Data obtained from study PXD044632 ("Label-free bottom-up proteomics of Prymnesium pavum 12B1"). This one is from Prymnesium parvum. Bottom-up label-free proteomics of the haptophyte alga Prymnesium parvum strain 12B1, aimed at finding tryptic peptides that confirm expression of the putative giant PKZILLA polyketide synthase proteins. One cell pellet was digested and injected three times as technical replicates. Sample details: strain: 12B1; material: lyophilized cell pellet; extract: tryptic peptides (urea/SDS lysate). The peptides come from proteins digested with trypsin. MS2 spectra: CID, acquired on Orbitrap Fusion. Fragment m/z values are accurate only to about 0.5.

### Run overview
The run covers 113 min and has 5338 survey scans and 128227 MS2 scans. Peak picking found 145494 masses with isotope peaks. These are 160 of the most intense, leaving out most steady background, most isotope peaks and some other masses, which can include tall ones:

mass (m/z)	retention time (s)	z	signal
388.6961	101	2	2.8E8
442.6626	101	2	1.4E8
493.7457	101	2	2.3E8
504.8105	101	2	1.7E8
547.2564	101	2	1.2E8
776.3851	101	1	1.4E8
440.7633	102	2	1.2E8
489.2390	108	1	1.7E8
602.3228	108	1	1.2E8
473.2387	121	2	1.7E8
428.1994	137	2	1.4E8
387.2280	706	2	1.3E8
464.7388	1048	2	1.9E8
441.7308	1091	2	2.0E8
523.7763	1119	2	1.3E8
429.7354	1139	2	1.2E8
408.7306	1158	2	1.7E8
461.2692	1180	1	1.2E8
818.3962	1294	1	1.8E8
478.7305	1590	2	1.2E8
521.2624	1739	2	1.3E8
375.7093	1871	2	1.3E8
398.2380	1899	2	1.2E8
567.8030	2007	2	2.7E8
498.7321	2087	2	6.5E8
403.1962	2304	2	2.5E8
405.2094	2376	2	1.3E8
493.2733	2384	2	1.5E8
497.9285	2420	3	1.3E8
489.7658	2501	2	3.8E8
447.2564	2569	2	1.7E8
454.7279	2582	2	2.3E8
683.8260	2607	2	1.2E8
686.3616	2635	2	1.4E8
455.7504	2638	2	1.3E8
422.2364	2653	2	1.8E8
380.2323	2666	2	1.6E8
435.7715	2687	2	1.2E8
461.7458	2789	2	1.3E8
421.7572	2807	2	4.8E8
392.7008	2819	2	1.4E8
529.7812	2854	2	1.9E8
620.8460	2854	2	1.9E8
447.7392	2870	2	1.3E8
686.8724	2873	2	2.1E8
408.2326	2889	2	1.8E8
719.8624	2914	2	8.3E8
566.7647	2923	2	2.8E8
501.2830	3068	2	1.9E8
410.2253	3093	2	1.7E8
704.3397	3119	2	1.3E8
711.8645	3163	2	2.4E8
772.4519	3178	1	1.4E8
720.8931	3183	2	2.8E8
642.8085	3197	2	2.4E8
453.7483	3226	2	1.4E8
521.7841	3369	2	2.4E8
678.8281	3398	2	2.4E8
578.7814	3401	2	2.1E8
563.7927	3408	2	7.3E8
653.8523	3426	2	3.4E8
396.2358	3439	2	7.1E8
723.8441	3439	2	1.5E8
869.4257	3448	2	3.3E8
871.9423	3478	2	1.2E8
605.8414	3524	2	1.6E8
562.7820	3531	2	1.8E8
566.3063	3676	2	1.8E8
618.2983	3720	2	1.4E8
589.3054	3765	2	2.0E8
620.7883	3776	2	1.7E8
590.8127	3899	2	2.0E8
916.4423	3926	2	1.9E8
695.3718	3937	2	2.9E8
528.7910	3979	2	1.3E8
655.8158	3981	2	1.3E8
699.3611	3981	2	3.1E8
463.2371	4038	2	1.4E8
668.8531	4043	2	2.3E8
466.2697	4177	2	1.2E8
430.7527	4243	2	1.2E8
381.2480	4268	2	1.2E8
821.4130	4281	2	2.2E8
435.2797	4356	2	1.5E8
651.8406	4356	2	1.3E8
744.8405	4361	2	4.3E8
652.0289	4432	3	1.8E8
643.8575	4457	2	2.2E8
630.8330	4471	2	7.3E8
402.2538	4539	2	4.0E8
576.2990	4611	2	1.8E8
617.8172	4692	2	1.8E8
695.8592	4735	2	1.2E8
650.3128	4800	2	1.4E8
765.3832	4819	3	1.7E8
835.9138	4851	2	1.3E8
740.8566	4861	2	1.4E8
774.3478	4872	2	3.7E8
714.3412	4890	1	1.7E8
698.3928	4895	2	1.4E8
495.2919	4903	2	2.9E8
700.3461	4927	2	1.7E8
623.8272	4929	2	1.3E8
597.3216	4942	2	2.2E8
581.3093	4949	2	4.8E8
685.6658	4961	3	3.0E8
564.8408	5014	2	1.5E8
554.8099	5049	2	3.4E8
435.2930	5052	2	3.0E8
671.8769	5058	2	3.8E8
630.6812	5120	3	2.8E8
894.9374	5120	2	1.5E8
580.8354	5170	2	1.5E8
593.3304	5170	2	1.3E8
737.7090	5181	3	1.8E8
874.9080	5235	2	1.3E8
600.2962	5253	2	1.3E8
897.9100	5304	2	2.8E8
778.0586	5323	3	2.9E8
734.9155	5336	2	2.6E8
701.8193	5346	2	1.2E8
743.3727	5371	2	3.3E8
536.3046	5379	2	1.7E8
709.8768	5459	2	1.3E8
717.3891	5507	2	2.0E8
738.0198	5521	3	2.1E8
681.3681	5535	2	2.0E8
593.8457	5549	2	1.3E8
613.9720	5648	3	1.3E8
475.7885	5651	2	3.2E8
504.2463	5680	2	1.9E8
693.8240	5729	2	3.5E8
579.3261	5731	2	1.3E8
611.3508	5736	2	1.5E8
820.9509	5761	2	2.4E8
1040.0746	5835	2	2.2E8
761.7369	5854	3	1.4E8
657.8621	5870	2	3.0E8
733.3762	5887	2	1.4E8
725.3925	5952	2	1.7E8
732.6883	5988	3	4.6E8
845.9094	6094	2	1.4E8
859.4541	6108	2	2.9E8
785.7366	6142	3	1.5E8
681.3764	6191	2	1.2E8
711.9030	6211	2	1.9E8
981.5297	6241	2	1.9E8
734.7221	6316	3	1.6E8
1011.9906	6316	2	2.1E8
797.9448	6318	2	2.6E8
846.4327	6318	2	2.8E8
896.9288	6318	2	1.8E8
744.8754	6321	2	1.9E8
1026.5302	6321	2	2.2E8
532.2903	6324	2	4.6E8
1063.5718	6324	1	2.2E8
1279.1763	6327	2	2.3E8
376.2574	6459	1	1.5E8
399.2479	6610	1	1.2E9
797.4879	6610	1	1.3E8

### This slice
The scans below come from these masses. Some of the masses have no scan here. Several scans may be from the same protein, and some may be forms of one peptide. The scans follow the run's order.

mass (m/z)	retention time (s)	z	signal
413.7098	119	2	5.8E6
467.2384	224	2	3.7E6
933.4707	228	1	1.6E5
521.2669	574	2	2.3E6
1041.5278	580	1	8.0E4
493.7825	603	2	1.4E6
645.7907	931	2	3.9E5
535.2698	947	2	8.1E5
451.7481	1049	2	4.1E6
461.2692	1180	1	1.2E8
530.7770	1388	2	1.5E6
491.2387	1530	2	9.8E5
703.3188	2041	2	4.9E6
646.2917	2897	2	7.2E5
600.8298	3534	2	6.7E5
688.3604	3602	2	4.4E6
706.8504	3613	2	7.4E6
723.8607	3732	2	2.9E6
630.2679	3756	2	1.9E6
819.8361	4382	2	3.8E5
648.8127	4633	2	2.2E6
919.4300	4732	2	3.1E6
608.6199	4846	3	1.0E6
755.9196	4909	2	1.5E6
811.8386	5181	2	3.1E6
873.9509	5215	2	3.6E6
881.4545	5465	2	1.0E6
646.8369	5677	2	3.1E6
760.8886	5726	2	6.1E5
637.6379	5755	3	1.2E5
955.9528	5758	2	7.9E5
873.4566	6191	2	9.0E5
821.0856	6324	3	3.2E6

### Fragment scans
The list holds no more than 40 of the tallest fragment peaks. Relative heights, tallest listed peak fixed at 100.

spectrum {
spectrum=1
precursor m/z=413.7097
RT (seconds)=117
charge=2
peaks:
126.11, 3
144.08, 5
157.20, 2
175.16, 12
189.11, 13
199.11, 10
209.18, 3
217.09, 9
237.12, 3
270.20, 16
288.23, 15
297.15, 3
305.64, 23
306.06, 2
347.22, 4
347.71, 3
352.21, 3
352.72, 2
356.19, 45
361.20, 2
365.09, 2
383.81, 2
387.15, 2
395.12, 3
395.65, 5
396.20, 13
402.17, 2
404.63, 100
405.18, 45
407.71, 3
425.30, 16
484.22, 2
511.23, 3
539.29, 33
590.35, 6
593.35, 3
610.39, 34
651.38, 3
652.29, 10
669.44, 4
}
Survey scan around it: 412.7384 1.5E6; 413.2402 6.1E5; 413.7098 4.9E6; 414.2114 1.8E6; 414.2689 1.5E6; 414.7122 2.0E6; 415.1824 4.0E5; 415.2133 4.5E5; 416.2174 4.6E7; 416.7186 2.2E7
Matched peaks: 175.16 y1 | 425.30 y3 | 610.39 y5 | 305.64 y5^2+ | 356.19 y6^2+ | 217.09 b2 | 402.17 b4 | 652.29 b6 | 157.20 y1-H2O | 593.35 y5-NH3 | 199.11 b2-H2O | 189.11 a2 | 511.23 a5 | 288.23 y2 or b3 | 539.29 y4 or b5 | 404.63 parent-H2O^2+
Suggested sequence: DTANHLR, 0.99

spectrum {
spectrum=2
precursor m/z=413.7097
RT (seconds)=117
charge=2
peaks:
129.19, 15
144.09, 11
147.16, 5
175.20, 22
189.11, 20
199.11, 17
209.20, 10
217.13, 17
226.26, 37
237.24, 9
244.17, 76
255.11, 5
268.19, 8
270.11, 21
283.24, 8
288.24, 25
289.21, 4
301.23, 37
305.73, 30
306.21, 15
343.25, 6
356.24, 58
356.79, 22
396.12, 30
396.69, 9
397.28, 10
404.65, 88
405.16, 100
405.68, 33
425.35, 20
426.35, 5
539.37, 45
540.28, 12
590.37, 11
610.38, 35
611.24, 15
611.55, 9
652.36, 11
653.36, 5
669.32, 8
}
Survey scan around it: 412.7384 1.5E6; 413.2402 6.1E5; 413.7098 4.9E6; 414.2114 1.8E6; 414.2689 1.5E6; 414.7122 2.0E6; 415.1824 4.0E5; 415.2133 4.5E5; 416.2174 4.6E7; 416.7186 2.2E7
The same precursor as scan 1 and at about the same time. Shared peaks include that scan's b2, b6, y1, y3, y5, y5^2+ and y6^2+.
Matched peaks: 175.20 y1 | 425.35 y3 | 539.37 y4 | 610.38 y5 | 305.73 y5^2+ | 356.24 y6^2+ | 217.13 b2 | 652.36 b6 | 199.11 b2-H2O | 189.11 a2 | 288.24 y2 or b3 | 405.16 parent-H2O^2+ | 426.35 y3 isotope | 540.28 y4 isotope | 611.24 y5 isotope | 653.36 b6 isotope
Suggested sequence: DTANHLR, 0.99

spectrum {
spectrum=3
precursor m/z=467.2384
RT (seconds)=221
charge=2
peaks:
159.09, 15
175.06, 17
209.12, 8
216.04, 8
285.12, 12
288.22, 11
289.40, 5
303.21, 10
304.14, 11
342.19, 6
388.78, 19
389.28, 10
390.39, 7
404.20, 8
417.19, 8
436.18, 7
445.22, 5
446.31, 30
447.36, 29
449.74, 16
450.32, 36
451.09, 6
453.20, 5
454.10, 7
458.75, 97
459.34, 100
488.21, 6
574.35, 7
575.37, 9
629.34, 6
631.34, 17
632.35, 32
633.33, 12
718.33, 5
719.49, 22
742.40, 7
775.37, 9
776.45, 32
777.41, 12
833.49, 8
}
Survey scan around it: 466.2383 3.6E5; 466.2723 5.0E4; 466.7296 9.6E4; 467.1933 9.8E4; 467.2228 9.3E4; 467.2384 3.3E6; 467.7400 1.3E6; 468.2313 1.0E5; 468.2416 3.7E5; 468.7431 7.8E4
Matched peaks: 175.06 y1 | 288.22 y2 | 389.28 y3 | 446.31 y4 | 574.35 y5 | 631.34 y6 | 718.33 y7 | 775.37 y8 | 159.09 b2 | 216.04 b3 | 303.21 b4 | 488.21 b6 | 285.12 b4-H2O | 342.19 b5-H2O | 629.34 b8-NH3 | 742.40 b9-NH3
Suggested sequence: TGGSGQGTIR, 0.99

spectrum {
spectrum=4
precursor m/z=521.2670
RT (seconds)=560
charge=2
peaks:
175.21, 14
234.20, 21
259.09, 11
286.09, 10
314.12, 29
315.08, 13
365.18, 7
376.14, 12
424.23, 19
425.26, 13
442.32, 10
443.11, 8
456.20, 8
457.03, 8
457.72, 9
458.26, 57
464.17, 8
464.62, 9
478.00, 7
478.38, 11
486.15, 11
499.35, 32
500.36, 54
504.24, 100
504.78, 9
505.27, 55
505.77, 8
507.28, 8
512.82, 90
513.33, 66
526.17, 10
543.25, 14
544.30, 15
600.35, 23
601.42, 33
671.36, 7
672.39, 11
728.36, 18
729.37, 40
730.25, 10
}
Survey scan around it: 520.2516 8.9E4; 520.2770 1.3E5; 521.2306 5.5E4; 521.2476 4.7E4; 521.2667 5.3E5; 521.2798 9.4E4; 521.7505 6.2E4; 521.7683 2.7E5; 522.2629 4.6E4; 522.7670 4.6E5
Matched peaks: 234.20 y2 | 499.35 y5 | 600.35 y6 | 671.36 y7 | 728.36 y8 | 365.18 y8^2+ | 314.12 b5 | 442.32 b7 | 543.25 b8 | 424.23 b7-H2O | 286.09 a5
Suggested sequence: GAGGAGATPPASK, 0.99

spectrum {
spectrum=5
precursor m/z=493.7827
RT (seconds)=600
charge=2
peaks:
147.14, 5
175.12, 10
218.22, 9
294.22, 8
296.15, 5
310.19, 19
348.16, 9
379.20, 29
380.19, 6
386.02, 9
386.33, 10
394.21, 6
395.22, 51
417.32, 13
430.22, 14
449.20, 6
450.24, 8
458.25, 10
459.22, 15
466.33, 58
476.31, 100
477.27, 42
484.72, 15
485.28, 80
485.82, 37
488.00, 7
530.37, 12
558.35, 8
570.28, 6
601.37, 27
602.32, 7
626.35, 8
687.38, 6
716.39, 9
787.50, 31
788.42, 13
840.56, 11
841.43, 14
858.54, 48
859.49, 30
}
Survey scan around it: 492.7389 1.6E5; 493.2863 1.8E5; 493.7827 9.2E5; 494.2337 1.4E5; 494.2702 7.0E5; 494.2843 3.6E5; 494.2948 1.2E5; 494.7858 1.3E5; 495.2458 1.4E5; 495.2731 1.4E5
Matched peaks: 147.14 y1 | 218.22 y2 | 417.32 y4 | 530.37 y5 | 601.37 y6 | 716.39 y7 | 787.50 y8 | 394.21 y8^2+ | 858.54 y9 | 386.33 b4 | 570.28 b6 | 840.56 b9 | 841.43 y9-NH3 | 484.72 parent-H2O^2+ | 602.32 y6 isotope | 788.42 y8 isotope | 859.49 y9 isotope
Suggested sequence: KAADAIAQAK, 0.99

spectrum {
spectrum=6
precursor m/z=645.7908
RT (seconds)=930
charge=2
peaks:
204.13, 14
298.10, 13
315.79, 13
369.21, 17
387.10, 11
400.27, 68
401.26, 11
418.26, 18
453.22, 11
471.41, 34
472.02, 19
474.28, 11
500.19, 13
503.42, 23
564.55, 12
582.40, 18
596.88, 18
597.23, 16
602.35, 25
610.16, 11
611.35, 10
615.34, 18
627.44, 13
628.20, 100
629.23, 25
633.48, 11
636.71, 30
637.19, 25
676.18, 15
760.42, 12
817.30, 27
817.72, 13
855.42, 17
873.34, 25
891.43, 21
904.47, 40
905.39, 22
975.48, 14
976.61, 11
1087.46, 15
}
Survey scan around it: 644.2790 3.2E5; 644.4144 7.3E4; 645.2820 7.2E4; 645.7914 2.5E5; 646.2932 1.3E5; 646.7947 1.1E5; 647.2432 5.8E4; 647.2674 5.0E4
Matched peaks: 204.13 y2 | 400.27 y4 | 471.41 y5 | 615.34 y7 | 817.30 y9 | 904.47 y10 | 975.48 y11 | 387.10 b4 | 474.28 b5 | 676.18 b7 | 891.43 b10 | 1087.46 b12 | 298.10 b3-H2O | 369.21 b4-H2O | 873.34 b10-H2O | 453.22 y5-H2O or y10^2+ | 636.71 parent-H2O^2+ | 401.26 y4 isotope | 905.39 y10 isotope | 976.61 y11 isotope
Suggested sequence: EGEASSDGSAPVGK, 0.99

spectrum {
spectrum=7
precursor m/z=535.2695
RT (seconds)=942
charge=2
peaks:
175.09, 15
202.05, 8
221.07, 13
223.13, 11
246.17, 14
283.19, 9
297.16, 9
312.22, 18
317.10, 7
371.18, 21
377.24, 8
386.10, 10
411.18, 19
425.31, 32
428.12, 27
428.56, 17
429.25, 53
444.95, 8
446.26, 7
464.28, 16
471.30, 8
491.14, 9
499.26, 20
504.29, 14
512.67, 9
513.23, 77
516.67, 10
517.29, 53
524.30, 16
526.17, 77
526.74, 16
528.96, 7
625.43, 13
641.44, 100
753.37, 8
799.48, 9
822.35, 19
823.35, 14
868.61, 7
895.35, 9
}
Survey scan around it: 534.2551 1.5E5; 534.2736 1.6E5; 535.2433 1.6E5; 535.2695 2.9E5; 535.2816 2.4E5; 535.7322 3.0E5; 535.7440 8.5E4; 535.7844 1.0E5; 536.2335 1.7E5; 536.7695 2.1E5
Matched peaks: 175.09 y1 | 312.22 y2 | 425.31 y3 | 524.30 y4 | 625.43 y5 | 753.37 y6 | 377.24 y6^2+ | 868.61 y7 | 202.05 b2 | 317.10 b3 | 895.35 b8 | 428.12 b4-NH3 | 526.17 parent-H2O^2+
Suggested sequence: SNDQTVLHR, 0.99

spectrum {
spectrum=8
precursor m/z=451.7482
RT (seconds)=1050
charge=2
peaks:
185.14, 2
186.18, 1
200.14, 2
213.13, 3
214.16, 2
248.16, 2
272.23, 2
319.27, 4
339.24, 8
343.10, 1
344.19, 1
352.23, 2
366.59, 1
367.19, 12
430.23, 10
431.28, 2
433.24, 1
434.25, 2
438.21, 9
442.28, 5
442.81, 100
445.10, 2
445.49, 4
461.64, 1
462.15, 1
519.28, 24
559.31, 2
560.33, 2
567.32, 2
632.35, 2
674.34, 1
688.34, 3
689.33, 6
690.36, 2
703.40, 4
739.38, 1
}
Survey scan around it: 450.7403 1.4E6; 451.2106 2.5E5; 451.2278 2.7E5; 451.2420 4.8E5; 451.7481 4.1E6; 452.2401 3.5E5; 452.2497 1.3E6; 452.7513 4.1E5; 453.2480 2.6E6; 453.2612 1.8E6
Matched peaks: 248.16 y2 | 319.27 y3 | 519.28 y5 | 632.35 y6 | 703.40 y7 | 352.23 y7^2+ | 200.14 b2 | 430.23 y4-H2O | 367.19 b4-NH3 | 438.21 b5-NH3 | 442.81 parent-H2O^2+
Suggested sequence: QAALAEATK, 0.99

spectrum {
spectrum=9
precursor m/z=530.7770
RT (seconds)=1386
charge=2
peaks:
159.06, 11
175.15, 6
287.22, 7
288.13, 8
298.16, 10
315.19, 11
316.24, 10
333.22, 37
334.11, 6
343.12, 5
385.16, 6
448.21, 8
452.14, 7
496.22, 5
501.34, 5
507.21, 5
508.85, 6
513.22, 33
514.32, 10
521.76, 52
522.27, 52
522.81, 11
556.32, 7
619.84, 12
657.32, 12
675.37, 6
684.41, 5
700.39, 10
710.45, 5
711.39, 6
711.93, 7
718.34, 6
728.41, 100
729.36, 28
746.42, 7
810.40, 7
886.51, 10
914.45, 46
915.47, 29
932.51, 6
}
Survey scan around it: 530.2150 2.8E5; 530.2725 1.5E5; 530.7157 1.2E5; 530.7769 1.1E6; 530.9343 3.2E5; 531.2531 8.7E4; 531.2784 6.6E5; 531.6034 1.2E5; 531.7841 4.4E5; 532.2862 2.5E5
Matched peaks: 333.22 y2 | 718.34 y6 | 343.12 b3 | 556.32 b5 | 657.32 b6 | 728.41 b7 | 914.45 b8 | 710.45 b7-H2O | 711.39 b7-NH3 | 315.19 a3 or y2-H2O | 700.39 y6-H2O or a7 | 886.51 y8-H2O or a8 | 522.27 parent-H2O^2+ | 159.06 imm(W) | 729.36 b7 isotope | 915.47 b8 isotope
Suggested sequence: RGEVNTAWK, 0.99

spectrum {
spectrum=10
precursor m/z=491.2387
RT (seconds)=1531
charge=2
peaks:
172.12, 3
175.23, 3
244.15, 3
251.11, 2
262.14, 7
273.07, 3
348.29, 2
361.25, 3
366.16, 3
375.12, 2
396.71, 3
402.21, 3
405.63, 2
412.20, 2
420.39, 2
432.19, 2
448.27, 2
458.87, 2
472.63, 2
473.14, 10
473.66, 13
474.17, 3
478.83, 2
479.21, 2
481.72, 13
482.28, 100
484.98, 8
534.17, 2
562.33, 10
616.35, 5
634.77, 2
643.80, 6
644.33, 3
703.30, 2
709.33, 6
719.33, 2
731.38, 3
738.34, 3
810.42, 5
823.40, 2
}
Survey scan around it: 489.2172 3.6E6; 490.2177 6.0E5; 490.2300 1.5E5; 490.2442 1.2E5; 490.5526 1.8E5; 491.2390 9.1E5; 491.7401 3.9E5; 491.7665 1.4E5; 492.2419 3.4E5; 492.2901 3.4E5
Matched peaks: 175.23 y1 | 262.14 y2 | 361.25 y3 | 448.27 y4 | 562.33 y5 | 709.33 y6 | 810.42 y7 | 172.12 b2 | 273.07 b3 | 244.15 y2-H2O | 402.21 b4-H2O | 703.30 b7-NH3 | 482.28 parent-H2O^2+
Suggested sequence: GNTFNSVSR, 0.99

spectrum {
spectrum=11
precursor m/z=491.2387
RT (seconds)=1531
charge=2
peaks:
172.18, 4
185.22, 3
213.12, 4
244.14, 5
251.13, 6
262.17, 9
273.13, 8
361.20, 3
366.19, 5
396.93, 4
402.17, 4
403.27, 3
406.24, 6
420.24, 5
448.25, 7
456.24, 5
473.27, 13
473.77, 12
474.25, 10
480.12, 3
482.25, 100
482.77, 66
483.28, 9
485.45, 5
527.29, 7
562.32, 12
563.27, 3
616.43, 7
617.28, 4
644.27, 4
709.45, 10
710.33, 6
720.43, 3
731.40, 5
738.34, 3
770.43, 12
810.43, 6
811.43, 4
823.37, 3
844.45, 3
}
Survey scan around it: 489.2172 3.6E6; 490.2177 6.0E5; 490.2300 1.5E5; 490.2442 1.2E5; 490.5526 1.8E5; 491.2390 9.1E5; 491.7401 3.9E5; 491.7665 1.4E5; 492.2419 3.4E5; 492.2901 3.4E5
Same precursor as scan 10 and at about the same time. The peaks in common include scan 10's b2, b3, y2, y3, y4, y5, y6 and y7.
Matched peaks: 262.17 y2 | 361.20 y3 | 448.25 y4 | 562.32 y5 | 709.45 y6 | 810.43 y7 | 172.18 b2 | 273.13 b3 | 420.24 b4 | 720.43 b7 | 244.14 y2-H2O | 402.17 b4-H2O | 482.25 parent-H2O^2+ | 563.27 y5 isotope | 710.33 y6 isotope
Suggested sequence: GNTFNSVSR, 0.99

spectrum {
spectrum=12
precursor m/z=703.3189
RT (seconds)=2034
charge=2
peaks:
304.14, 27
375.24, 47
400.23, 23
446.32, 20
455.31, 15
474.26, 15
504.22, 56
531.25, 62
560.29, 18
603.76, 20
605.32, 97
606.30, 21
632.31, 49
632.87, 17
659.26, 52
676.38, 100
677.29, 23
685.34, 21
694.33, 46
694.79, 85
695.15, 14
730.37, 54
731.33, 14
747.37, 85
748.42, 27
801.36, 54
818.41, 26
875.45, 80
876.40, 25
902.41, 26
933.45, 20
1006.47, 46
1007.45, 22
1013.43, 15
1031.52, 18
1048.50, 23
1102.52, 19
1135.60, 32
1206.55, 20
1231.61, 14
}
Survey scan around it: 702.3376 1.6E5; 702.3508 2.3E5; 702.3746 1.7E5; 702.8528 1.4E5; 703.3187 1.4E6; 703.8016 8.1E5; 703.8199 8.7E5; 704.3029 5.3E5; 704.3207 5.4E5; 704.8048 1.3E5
Matched peaks: 304.14 y2 | 375.24 y3 | 504.22 y4 | 605.32 y5 | 676.38 y6 | 747.37 y7 | 875.45 y8 | 1006.47 y9 | 1135.60 y10 | 632.31 y11^2+ | 400.23 b4 | 531.25 b5 | 659.26 b6 | 730.37 b7 | 801.36 b8 | 902.41 b9 | 1031.52 b10 | 1102.52 b11 | 1231.61 b12 | 1013.43 b10-H2O | 694.79 parent-H2O^2+ | 606.30 y5 isotope | 677.29 y6 isotope | 731.33 b7 isotope | 748.42 y7 isotope | 876.40 y8 isotope | 1007.45 y9 isotope
Suggested sequence: AAQEMQAATEAER, 0.99

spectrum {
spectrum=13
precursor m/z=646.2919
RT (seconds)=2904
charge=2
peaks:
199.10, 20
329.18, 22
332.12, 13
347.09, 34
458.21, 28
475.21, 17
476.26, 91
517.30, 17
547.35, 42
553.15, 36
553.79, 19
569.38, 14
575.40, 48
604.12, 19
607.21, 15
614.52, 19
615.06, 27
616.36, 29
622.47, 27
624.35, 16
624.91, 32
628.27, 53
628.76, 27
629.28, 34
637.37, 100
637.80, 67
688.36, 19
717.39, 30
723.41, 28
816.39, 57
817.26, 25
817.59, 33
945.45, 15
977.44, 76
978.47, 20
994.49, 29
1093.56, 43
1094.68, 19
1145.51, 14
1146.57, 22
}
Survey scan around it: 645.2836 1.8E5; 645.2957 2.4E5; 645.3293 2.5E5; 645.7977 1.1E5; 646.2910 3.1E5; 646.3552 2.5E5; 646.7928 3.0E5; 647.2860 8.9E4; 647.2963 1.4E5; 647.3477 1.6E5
Matched peaks: 347.09 y3 | 476.26 y4 | 575.40 y5 | 688.36 y6 | 977.44 y8 | 553.15 y9^2+ | 475.21 b4 | 604.12 b5 | 717.39 b6 | 816.39 b7 | 945.45 b8 | 1145.51 b10 | 329.18 y3-H2O | 458.21 b4-NH3 or y4-H2O | 637.37 parent-H2O^2+ | 978.47 y8 isotope
Suggested sequence: DAQC(cam)EIVEEAK, 0.99

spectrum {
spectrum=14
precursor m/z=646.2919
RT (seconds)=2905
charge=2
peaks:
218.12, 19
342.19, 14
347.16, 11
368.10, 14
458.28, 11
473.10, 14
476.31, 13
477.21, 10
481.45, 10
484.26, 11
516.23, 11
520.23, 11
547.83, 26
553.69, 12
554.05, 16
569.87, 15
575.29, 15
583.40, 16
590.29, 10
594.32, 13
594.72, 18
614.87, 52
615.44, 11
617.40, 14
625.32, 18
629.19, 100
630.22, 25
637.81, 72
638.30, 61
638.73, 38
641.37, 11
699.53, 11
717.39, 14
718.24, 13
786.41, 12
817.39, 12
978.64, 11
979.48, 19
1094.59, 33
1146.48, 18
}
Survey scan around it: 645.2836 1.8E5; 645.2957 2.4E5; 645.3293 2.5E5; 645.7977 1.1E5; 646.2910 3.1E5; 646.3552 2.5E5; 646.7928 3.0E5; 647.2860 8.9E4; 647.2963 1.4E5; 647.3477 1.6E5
Same precursor as scan 13 and at about the same time. Recurring here: that scan's b6, y3, y4 and y5.
Matched peaks: 218.12 y2 | 347.16 y3 | 476.31 y4 | 575.29 y5 | 817.39 y7 | 717.39 b6 | 458.28 b4-NH3 or y4-H2O
Suggested sequence: DAQC(cam)EIVEEAK, 0.99

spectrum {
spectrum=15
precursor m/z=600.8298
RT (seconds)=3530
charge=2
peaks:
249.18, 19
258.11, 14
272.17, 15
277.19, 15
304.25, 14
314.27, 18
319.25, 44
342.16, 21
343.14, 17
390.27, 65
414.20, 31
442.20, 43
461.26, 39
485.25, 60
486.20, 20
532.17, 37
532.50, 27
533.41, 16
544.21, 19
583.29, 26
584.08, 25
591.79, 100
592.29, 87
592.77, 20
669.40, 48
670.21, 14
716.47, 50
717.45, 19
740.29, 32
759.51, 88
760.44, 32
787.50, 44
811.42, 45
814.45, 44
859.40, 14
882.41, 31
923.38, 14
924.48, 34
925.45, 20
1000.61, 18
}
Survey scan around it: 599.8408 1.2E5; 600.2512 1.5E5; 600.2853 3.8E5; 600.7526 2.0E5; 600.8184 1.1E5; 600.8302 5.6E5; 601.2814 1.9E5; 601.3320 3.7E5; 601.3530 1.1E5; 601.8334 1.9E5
Matched peaks: 319.25 y3 | 390.27 y4 | 461.26 y5 | 532.50 y6 | 716.47 y8 | 787.50 y9 | 1000.61 y12 | 272.17 b3 | 343.14 b4 | 414.20 b5 | 485.25 b6 | 669.40 b8 | 740.29 b9 | 811.42 b10 | 882.41 b11 | 591.79 parent-H2O^2+ | 486.20 b6 isotope | 670.21 b8 isotope | 717.45 y8 isotope
Suggested sequence: AEAAAAIAAAATAK, 0.99

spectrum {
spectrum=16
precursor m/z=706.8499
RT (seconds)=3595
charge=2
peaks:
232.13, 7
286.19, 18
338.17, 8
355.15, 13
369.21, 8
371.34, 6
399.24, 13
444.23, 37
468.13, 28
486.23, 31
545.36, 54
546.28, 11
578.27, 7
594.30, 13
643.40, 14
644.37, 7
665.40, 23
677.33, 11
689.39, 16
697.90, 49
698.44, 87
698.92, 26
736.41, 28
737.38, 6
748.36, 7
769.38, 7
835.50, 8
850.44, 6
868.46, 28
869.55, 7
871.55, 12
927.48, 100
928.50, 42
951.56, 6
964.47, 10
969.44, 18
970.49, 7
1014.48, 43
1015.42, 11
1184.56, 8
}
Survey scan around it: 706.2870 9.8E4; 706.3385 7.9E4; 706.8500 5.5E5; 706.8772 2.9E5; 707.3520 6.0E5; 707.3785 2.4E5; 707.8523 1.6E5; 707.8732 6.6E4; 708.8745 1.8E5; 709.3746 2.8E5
Matched peaks: 232.13 y2 | 444.23 y4 | 545.36 y5 | 644.37 y6 | 927.48 y9 | 1014.48 y10 | 286.19 b3 | 399.24 b4 | 486.23 b5 | 769.38 b8 | 868.46 b9 | 969.44 b10 | 468.13 b5-H2O | 850.44 b9-H2O | 951.56 b10-H2O | 371.34 a4 | 697.90 parent-H2O^2+ | 546.28 y5 isotope | 869.55 b9 isotope | 928.50 y9 isotope | 970.49 b10 isotope | 1015.42 y10 isotope
Suggested sequence: VDALSPDAVTPDGR, 0.99

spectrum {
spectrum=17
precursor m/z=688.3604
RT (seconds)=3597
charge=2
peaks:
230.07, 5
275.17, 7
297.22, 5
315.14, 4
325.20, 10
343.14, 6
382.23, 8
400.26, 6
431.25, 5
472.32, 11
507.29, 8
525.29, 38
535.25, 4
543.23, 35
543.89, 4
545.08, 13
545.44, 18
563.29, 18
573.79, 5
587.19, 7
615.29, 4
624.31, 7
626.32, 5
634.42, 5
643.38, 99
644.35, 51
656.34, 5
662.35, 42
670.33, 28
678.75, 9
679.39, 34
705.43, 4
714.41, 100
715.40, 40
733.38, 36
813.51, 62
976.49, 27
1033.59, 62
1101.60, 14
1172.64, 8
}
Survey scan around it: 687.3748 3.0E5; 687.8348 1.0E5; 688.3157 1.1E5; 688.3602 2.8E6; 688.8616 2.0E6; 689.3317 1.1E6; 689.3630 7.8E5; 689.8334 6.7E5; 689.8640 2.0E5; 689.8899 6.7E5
Matched peaks: 275.17 y3 | 431.25 y5 | 643.38 y7 | 714.41 y8 | 813.51 y9 | 976.49 y10 | 1033.59 y11 | 573.79 y12^2+ | 624.31 y13^2+ | 230.07 b3 | 343.14 b4 | 400.26 b5 | 563.29 b6 | 662.35 b7 | 733.38 b8 | 1101.60 b12 | 1172.64 b13 | 626.32 y7-NH3 | 325.20 b4-H2O | 382.23 b5-H2O | 545.44 b6-H2O | 315.14 a4 | 535.25 a6 | 634.42 a7 | 705.43 a8 | 679.39 parent-H2O^2+ | 644.35 y7 isotope | 715.40 y8 isotope
Suggested sequence: GATIGYVAPDGVAGK, 0.99

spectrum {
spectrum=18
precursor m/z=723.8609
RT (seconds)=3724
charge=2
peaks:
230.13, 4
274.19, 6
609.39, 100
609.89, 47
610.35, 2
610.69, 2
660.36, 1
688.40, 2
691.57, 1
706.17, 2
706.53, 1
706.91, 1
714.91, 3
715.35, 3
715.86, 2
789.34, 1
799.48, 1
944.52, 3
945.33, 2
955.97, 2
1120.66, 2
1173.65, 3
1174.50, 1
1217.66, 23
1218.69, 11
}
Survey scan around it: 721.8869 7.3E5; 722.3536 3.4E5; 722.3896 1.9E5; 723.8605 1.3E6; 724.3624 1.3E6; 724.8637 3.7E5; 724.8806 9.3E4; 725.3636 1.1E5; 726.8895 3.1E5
Matched peaks: 274.19 y2 | 1120.66 y10 | 1217.66 y11 | 609.39 y11^2+ | 230.13 b2 | 1173.65 b11 | 714.91 parent-H2O^2+ | 1174.50 b11 isotope | 1218.69 y11 isotope
Suggested sequence: TQPPAYTGEIDVR, 0.99

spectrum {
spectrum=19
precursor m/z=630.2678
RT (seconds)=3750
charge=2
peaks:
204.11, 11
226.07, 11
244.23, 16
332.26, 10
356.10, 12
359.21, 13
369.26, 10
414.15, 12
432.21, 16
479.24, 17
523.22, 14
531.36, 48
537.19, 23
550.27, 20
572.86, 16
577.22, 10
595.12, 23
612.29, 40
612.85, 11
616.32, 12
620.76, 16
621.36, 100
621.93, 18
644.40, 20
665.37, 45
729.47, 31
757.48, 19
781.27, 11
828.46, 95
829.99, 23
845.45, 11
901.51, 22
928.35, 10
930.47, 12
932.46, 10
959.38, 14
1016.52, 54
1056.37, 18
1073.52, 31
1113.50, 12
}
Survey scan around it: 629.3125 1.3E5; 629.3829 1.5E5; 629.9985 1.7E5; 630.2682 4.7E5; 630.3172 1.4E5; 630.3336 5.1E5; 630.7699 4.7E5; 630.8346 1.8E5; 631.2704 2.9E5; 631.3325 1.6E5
Matched peaks: 204.11 y2 | 332.26 y3 | 479.24 y4 | 550.27 y5 | 665.37 y6 | 828.46 y7 | 959.38 y8 | 1016.52 y9 | 1073.52 y10 | 537.19 y10^2+ | 244.23 b3 | 432.21 b5 | 595.12 b6 | 781.27 b8 | 928.35 b9 | 1056.37 b10 | 1113.50 b11 | 226.07 b3-H2O | 414.15 b5-H2O | 577.22 b6-H2O | 621.36 parent-H2O^2+
Suggested sequence: GEGGMYDAFQGK, 0.99

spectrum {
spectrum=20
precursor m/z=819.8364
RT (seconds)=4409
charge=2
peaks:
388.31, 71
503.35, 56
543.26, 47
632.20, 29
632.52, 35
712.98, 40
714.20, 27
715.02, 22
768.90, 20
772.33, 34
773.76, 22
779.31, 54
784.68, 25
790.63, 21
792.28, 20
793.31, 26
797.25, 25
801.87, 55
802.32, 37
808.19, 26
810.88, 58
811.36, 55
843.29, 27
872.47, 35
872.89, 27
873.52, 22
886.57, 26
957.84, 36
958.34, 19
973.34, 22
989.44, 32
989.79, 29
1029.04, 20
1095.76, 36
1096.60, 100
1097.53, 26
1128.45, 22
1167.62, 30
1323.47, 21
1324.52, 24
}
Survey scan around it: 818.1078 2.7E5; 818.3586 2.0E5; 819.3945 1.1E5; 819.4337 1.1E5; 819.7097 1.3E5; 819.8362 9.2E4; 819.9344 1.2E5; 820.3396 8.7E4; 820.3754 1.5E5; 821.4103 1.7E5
Matched peaks: 388.31 y4 | 503.35 y5 | 632.52 y6 | 779.31 y7 | 1323.47 y12 | 843.29 b7-NH3 | 989.44 b8-H2O | 810.88 parent-H2O^2+
Suggested sequence: EWDGPM(ox)QFEDPSGK, 0.90

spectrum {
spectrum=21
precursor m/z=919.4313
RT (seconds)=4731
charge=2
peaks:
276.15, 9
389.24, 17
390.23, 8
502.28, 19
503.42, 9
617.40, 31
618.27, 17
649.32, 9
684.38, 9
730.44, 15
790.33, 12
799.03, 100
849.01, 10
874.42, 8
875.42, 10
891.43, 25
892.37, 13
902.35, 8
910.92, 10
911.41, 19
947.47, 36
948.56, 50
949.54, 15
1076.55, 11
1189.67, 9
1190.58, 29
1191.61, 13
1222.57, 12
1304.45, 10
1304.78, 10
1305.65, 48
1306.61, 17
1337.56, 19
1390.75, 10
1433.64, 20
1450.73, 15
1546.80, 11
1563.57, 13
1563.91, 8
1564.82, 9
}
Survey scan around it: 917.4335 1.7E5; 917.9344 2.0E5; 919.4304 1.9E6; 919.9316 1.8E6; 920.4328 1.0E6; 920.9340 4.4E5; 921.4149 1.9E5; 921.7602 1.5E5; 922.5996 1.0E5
Matched peaks: 276.15 y2 | 389.24 y3 | 502.28 y4 | 617.40 y5 | 730.44 y6 | 947.47 y8 | 1189.67 y10 | 1304.78 y11 | 649.32 b5 | 891.43 b7 | 948.56 b8 | 874.42 b7-NH3 | 911.41 parent-NH3^2+ | 892.37 b7 isotope | 949.54 b8 isotope
Suggested sequence: IEYQDNQGC(cam)IDLIEK, 0.99

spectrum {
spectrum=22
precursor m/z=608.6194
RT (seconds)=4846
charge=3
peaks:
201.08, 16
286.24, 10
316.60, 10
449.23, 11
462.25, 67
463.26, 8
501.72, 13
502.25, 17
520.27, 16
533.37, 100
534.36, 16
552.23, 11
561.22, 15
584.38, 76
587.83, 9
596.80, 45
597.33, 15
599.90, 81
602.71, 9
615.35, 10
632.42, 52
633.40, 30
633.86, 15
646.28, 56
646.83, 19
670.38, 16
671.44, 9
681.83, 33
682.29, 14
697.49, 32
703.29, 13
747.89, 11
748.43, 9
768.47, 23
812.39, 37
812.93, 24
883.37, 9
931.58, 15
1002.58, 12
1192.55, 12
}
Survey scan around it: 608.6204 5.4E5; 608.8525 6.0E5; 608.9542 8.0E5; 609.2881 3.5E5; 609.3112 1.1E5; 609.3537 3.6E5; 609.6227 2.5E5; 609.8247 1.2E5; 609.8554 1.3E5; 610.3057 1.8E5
Matched peaks: 462.25 y3 | 533.37 y4 | 632.42 y5 | 316.60 y5^2+ | 633.86 y10^2+ | 747.89 y12^2+ | 812.39 y13^2+ | 201.08 b2 | 561.22 b9^2+ | 1192.55 b10 | 596.80 b10^2+ | 646.28 b11^2+ | 681.83 b12^2+ | 615.35 y5-NH3 | 587.83 b10-H2O^2+ | 552.23 y9^2+ or b9-H2O^2+ | 703.29 y6 or b6-H2O | 602.71 parent-H2O^3+ | 463.26 y3 isotope | 534.36 y4 isotope
Suggested sequence: AEEDLYRDEAVAWTR, 0.99

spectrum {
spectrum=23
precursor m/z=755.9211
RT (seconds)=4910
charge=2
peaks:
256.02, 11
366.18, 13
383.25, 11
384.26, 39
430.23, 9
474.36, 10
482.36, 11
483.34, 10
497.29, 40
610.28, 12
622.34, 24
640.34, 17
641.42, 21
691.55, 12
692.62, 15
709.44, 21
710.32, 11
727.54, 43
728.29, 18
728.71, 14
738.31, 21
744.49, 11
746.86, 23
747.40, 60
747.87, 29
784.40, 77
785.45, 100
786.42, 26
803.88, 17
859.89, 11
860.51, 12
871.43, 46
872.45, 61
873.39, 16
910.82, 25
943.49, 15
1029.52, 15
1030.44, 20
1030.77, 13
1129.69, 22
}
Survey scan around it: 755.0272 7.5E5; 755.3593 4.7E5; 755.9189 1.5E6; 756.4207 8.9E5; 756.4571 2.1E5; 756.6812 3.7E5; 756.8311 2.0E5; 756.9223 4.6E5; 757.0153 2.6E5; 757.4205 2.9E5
Matched peaks: 784.40 y8 | 871.43 y9 | 1029.52 y11 | 383.25 b4 | 482.36 b5 | 640.34 b7 | 727.54 b8 | 384.26 y4-H2O | 622.34 b7-H2O | 709.44 b8-H2O | 746.86 parent-H2O^2+ | 710.32 b8-H2O isotope
Suggested sequence: IAVVVSASPGPMGGLR, 0.90

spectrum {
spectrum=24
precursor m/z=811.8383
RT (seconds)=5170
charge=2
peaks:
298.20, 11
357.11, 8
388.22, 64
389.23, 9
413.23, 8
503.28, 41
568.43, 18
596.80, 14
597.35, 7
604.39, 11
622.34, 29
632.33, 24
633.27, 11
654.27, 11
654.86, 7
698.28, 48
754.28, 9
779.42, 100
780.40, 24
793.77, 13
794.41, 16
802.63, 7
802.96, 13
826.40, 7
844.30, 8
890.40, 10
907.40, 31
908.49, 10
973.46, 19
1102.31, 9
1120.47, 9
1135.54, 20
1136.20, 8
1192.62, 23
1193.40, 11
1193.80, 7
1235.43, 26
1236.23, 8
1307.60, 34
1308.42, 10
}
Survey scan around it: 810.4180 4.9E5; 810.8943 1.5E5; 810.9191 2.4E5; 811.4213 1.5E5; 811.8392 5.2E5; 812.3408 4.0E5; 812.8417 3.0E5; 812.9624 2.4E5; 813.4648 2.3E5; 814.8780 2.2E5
Against scan 20, this peptide measures about 16.00 Da lighter. The peaks in common include scan 20's y4, y5, y6 and y7. Moved by the same mass: that scan's y12 to 1307.60.
Matched peaks: 388.22 y4 | 503.28 y5 | 632.33 y6 | 779.42 y7 | 907.40 y8 | 1135.54 y10 | 568.43 y10^2+ | 1192.62 y11 | 596.80 y11^2+ | 1307.60 y12 | 654.27 y12^2+ | 844.30 b7 | 1120.47 b9 | 1235.43 b10 | 890.40 y8-NH3 | 298.20 b2-H2O | 413.23 b3-H2O | 698.28 b6-H2O | 826.40 b7-H2O | 973.46 b8-H2O | 802.96 parent-H2O^2+ | 389.23 y4 isotope | 633.27 y6 isotope | 780.40 y7 isotope | 908.49 y8 isotope | 1236.23 b10 isotope | 1308.42 y12 isotope
Suggested sequence: EWDGPMQFEDPSGK, 0.99

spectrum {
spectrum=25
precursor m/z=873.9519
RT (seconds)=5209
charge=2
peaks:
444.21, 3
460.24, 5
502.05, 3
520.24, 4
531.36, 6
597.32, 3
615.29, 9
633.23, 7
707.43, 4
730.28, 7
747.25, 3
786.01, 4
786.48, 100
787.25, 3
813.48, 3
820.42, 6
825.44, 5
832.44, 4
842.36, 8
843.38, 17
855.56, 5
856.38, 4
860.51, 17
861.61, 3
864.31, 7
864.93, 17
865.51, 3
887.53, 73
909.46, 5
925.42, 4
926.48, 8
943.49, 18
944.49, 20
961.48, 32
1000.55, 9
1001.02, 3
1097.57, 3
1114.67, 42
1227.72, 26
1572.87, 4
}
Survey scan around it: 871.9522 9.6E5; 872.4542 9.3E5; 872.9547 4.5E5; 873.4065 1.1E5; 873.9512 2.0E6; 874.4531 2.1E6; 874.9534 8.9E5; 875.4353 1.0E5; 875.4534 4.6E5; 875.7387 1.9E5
Matched peaks: 460.24 y4 | 531.36 y5 | 786.48 y8 | 887.53 y9 | 444.21 y9^2+ | 1000.55 y10 | 1114.67 y11 | 1227.72 y12 | 520.24 b5 | 633.23 b6 | 747.25 b7 | 860.51 b8 | 961.48 b9 | 1572.87 b16 | 1097.57 y11-NH3 | 615.29 b6-H2O | 730.28 b7-NH3 | 842.36 b8-H2O | 843.38 b8-NH3 | 943.49 b9-H2O | 944.49 b9-NH3 | 832.44 a8 | 864.93 parent-H2O^2+ | 861.61 b8 isotope
Suggested sequence: GETTMINLTPSAATLAR, 0.99

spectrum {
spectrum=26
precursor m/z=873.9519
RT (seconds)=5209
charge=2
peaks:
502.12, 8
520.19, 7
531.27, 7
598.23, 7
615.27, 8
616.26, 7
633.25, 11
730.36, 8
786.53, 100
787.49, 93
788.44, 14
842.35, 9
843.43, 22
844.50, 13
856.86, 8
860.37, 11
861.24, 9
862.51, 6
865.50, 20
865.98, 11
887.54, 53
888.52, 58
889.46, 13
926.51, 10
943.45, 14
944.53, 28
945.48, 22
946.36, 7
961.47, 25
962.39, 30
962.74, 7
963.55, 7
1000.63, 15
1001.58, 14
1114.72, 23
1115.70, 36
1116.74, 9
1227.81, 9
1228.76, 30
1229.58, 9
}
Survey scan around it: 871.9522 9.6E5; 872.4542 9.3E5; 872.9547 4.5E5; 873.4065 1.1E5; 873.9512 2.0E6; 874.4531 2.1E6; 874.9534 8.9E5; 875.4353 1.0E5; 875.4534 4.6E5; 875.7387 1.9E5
The same precursor as scan 25 and at about the same time. The peaks in common include scan 25's b8, b9, y5, y8, y9, y10, y11 and y12.
Matched peaks: 531.27 y5 | 786.53 y8 | 887.54 y9 | 1000.63 y10 | 1114.72 y11 | 1227.81 y12 | 520.19 b5 | 633.25 b6 | 860.37 b8 | 961.47 b9 | 502.12 b5-H2O | 615.27 b6-H2O | 730.36 b7-NH3 | 842.35 b8-H2O | 843.43 b8-NH3 | 943.45 b9-H2O | 944.53 b9-NH3 | 844.50 b8-NH3 isotope
Suggested sequence: GETTMINLTPSAATLAR, 0.90

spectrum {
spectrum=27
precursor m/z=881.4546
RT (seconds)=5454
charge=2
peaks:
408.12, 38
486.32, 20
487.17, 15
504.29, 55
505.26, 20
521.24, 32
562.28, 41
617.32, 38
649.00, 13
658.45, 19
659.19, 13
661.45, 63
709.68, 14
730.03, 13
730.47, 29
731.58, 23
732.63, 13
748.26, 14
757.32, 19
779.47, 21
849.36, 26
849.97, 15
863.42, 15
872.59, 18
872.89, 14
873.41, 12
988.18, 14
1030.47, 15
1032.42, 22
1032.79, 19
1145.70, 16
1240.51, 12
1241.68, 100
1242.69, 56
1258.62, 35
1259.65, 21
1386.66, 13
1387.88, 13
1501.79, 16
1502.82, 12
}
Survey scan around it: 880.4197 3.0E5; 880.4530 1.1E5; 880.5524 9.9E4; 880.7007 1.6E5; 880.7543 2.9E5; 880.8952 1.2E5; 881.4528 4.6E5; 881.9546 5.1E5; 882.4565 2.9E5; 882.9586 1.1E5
Matched peaks: 504.29 y4 | 617.32 y5 | 730.47 y6 | 1241.68 y11 | 408.12 b3 | 521.24 b4 | 1032.42 b9 | 1145.70 b10 | 1258.62 b11 | 1386.66 b12 | 486.32 y4-H2O | 1501.79 y13 or b13 | 872.59 parent-H2O^2+ | 505.26 y4 isotope | 1242.69 y11 isotope | 1259.65 b11 isotope
Suggested sequence: LM(ox)M(ox)LPSDIVLIQDNK, 0.99

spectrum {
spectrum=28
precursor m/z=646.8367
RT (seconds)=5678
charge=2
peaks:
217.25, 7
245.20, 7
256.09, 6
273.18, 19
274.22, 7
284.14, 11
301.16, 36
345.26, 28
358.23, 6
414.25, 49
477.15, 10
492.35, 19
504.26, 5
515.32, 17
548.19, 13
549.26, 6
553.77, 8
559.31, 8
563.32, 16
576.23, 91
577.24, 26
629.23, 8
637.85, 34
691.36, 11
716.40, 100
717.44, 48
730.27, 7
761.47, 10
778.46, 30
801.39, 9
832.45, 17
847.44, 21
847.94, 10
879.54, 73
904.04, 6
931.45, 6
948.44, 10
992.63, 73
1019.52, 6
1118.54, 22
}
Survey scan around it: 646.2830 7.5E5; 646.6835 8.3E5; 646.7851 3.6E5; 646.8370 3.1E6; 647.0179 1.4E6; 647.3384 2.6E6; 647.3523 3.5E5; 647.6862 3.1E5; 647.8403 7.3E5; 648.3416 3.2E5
Matched peaks: 274.22 y2 | 345.26 y3 | 492.35 y4 | 563.32 y5 | 691.36 y6 | 778.46 y7 | 879.54 y8 | 992.63 y9 | 301.16 b2 | 414.25 b3 | 515.32 b4 | 730.27 b6 | 801.39 b7 | 948.44 b8 | 1019.52 b9 | 1118.54 b10 | 256.09 y2-H2O | 761.47 y7-NH3 | 284.14 b2-NH3 | 931.45 b8-NH3 | 273.18 a2 | 637.85 parent-H2O^2+
Suggested sequence: NWLTSQAFAVR, 0.99

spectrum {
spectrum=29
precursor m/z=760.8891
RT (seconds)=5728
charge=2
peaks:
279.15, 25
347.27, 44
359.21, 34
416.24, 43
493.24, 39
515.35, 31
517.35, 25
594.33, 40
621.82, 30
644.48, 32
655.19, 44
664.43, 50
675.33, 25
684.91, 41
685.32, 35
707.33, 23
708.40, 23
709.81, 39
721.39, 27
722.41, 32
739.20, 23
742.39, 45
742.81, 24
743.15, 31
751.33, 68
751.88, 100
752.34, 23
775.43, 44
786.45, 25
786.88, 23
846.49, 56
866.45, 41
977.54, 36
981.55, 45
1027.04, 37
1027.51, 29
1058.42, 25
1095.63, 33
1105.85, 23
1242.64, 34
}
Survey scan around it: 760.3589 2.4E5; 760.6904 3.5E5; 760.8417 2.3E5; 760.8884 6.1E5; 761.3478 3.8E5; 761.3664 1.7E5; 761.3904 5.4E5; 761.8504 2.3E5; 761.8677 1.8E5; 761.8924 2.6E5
Matched peaks: 359.21 y3 | 416.24 y4 | 515.35 y5 | 644.48 y6 | 775.43 y7 | 846.49 y8 | 977.54 y9 | 675.33 b6 | 751.88 parent-H2O^2+
Suggested sequence: LLESTMAMEVGALR, 0.99

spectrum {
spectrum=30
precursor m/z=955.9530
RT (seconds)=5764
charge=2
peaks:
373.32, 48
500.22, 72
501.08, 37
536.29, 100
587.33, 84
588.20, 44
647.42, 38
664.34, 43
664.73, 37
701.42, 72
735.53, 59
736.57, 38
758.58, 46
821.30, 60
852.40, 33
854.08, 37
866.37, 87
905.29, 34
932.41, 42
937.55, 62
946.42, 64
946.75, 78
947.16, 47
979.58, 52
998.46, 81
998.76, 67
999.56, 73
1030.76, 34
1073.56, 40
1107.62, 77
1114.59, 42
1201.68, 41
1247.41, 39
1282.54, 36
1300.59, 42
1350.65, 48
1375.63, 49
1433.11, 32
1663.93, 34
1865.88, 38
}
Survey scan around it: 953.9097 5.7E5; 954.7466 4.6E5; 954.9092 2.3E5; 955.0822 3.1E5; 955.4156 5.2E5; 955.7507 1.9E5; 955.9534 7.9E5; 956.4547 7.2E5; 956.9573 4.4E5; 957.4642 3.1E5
Matched peaks: 373.32 y3 | 536.29 y4 | 664.34 y6 | 735.53 y7 | 866.37 y8 | 979.58 y9 | 1107.62 y10 | 1663.93 y16 | 932.41 b9 | 1375.63 b14 | 946.75 parent-H2O^2+
Suggested sequence: C(cam)SGTIDAVQLMAGAYPTR, 0.90

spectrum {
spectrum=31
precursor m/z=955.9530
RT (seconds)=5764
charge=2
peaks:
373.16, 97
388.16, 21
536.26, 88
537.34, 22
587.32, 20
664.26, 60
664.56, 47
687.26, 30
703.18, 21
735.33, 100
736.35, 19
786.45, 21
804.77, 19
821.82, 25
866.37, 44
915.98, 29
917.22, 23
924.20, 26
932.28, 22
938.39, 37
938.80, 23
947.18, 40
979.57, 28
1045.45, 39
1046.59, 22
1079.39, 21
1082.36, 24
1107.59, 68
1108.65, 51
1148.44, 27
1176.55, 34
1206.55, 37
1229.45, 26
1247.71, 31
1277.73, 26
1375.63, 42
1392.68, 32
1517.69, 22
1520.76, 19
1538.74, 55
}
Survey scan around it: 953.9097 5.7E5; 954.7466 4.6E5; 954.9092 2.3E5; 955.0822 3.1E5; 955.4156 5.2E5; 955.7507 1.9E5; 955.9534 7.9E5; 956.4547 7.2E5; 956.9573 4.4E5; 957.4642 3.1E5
Same precursor as scan 30 and at about the same time. Recurring here: that scan's b14, y3, y4, y6, y7, y8, y9 and y10.
Matched peaks: 373.16 y3 | 536.26 y4 | 664.26 y6 | 735.33 y7 | 866.37 y8 | 979.57 y9 | 1107.59 y10 | 1206.55 y11 | 1277.73 y12 | 1392.68 y13 | 932.28 b9 | 1045.45 b10 | 1176.55 b11 | 1247.71 b12 | 1375.63 b14 | 1538.74 b15 | 388.16 b4-H2O | 687.26 b7-H2O | 786.45 b8-H2O | 1520.76 b15-H2O | 947.18 parent-H2O^2+ | 537.34 y4 isotope | 736.35 y7 isotope | 1046.59 b10 isotope | 1108.65 y10 isotope
Suggested sequence: C(cam)SGTIDAVQLMAGAYPTR, 0.99

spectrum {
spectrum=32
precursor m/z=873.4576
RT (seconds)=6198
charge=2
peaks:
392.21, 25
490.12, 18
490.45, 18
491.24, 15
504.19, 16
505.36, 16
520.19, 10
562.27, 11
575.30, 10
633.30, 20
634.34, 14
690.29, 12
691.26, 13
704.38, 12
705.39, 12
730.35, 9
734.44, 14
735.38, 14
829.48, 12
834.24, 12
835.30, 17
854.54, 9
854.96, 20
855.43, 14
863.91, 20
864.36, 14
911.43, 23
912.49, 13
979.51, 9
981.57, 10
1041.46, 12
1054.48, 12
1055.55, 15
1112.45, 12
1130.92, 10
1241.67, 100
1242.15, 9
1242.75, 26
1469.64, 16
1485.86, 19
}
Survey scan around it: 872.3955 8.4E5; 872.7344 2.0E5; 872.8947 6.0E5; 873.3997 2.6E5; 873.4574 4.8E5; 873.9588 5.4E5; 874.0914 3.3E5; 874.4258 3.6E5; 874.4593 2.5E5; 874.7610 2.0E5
Compared with scan 27, this peptide measures about 15.99 Da lighter. Recurring here: that scan's y4, y6 and y11. Shifted by that mass: that scan's b3 to 392.21, b11 to 1242.75.
Matched peaks: 504.19 y4 | 730.35 y6 | 829.48 y7 | 1241.67 y11 | 392.21 b3 | 1242.75 b11 | 1485.86 y13 or b13 | 864.36 parent-H2O^2+
Suggested sequence: LM(ox)MLPSDIVLIQDNK, 0.60; LMM(ox)LPSDIVLIQDNK, 0.30

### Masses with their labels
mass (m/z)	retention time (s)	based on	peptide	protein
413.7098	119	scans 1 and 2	DTANHLR	Cytochrome c peroxidase, mitochondrial (A0AB34IJ87)
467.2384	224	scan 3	TGGSGQGTIR	Cytochrome c peroxidase, mitochondrial (A0AB34IJ87)
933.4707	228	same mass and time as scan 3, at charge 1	TGGSGQGTIR	Cytochrome c peroxidase, mitochondrial (A0AB34IJ87)
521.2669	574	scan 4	GAGGAGATPPASK	Calmodulin (A0AB34KD48)
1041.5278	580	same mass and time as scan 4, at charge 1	GAGGAGATPPASK	Calmodulin (A0AB34KD48)
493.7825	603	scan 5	KAADAIAQAK	Calmodulin (A0AB34KD48)
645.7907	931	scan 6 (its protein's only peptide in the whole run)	EGEASSDGSAPVGK	FAS1 domain-containing protein (A0AB34J174) (rests on one peptide)
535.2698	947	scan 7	SNDQTVLHR	Calmodulin (A0AB34KD48)
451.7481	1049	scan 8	QAALAEATK	Calmodulin (A0AB34KD48)
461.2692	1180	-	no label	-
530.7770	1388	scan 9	RGEVNTAWK	Calmodulin (A0AB34KD48)
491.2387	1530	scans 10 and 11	GNTFNSVSR	Calmodulin (A0AB34KD48)
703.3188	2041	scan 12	AAQEMQAATEAER	Calmodulin (A0AB34KD48)
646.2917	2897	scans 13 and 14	DAQC(cam)EIVEEAK	NADPH-dependent FMN reductase-like domain-containing protein (A0AB34J3X6)
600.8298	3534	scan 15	AEAAAAIAAAATAK	Calmodulin (A0AB34KD48)
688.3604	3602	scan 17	GATIGYVAPDGVAGK	Calmodulin (A0AB34KD48)
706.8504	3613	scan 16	VDALSPDAVTPDGR	Cytochrome c peroxidase, mitochondrial (A0AB34IJ87)
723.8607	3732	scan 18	TQPPAYTGEIDVR	Calmodulin (A0AB34KD48)
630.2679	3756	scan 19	GEGGMYDAFQGK	NADPH-dependent FMN reductase-like domain-containing protein (A0AB34J3X6)
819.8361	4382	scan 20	EWDGPM(ox)QFEDPSGK	Cytochrome c peroxidase, mitochondrial (A0AB34IJ87)
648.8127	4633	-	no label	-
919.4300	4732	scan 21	IEYQDNQGC(cam)IDLIEK	Calmodulin (A0AB34KD48)
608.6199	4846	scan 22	AEEDLYRDEAVAWTR	Calmodulin (A0AB34KD48)
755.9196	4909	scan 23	IAVVVSASPGPMGGLR	NADPH-dependent FMN reductase-like domain-containing protein (A0AB34J3X6)
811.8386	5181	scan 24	EWDGPMQFEDPSGK	Cytochrome c peroxidase, mitochondrial (A0AB34IJ87)
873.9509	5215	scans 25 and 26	GETTMINLTPSAATLAR	Calmodulin (A0AB34KD48)
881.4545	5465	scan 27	LM(ox)M(ox)LPSDIVLIQDNK	Cytochrome c peroxidase, mitochondrial (A0AB34IJ87)
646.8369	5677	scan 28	NWLTSQAFAVR	Calmodulin (A0AB34KD48)
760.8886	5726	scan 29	LLESTMAMEVGALR	Calmodulin (A0AB34KD48)
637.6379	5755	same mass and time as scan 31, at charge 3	C(cam)SGTIDAVQLMAGAYPTR	Calmodulin (A0AB34KD48)
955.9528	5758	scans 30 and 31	C(cam)SGTIDAVQLMAGAYPTR	Calmodulin (A0AB34KD48)
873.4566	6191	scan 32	LM(ox)MLPSDIVLIQDNK (site uncertain)	Cytochrome c peroxidase, mitochondrial (A0AB34IJ87)
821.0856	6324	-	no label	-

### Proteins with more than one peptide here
- Scans 1, 2, 3, 16, 20, 24, 27 and 32: 5 peptides of Cytochrome c peroxidase, mitochondrial (AB1Y20_011687, A0AB34IJ87). These scans cover residues 90-99, 158-171, 182-188 and 249-277 of its 317 residues.
- Scans 4, 5, 7, 8, 9, 10, 11, 12, 15, 17, 18, 21, 22, 25, 26, 28, 29, 30 and 31: 16 peptides of Calmodulin (AB1Y20_001329, A0AB34KD48). These scans cover residues 377-393, 466-495, 546-556, 606-614, 660-677, 846-855, 863-889, 913-921, 955-969, 1016-1029, 1049-1061, 1091-1099, 1674-1686 and 1731-1739 of its 1949 residues.
- Scans 13, 14, 19 and 23: 3 peptides of NADPH-dependent FMN reductase-like domain-containing protein (AB1Y20_005641, A0AB34J3X6). These scans cover residues 105-132 and 195-205 of its 233 residues.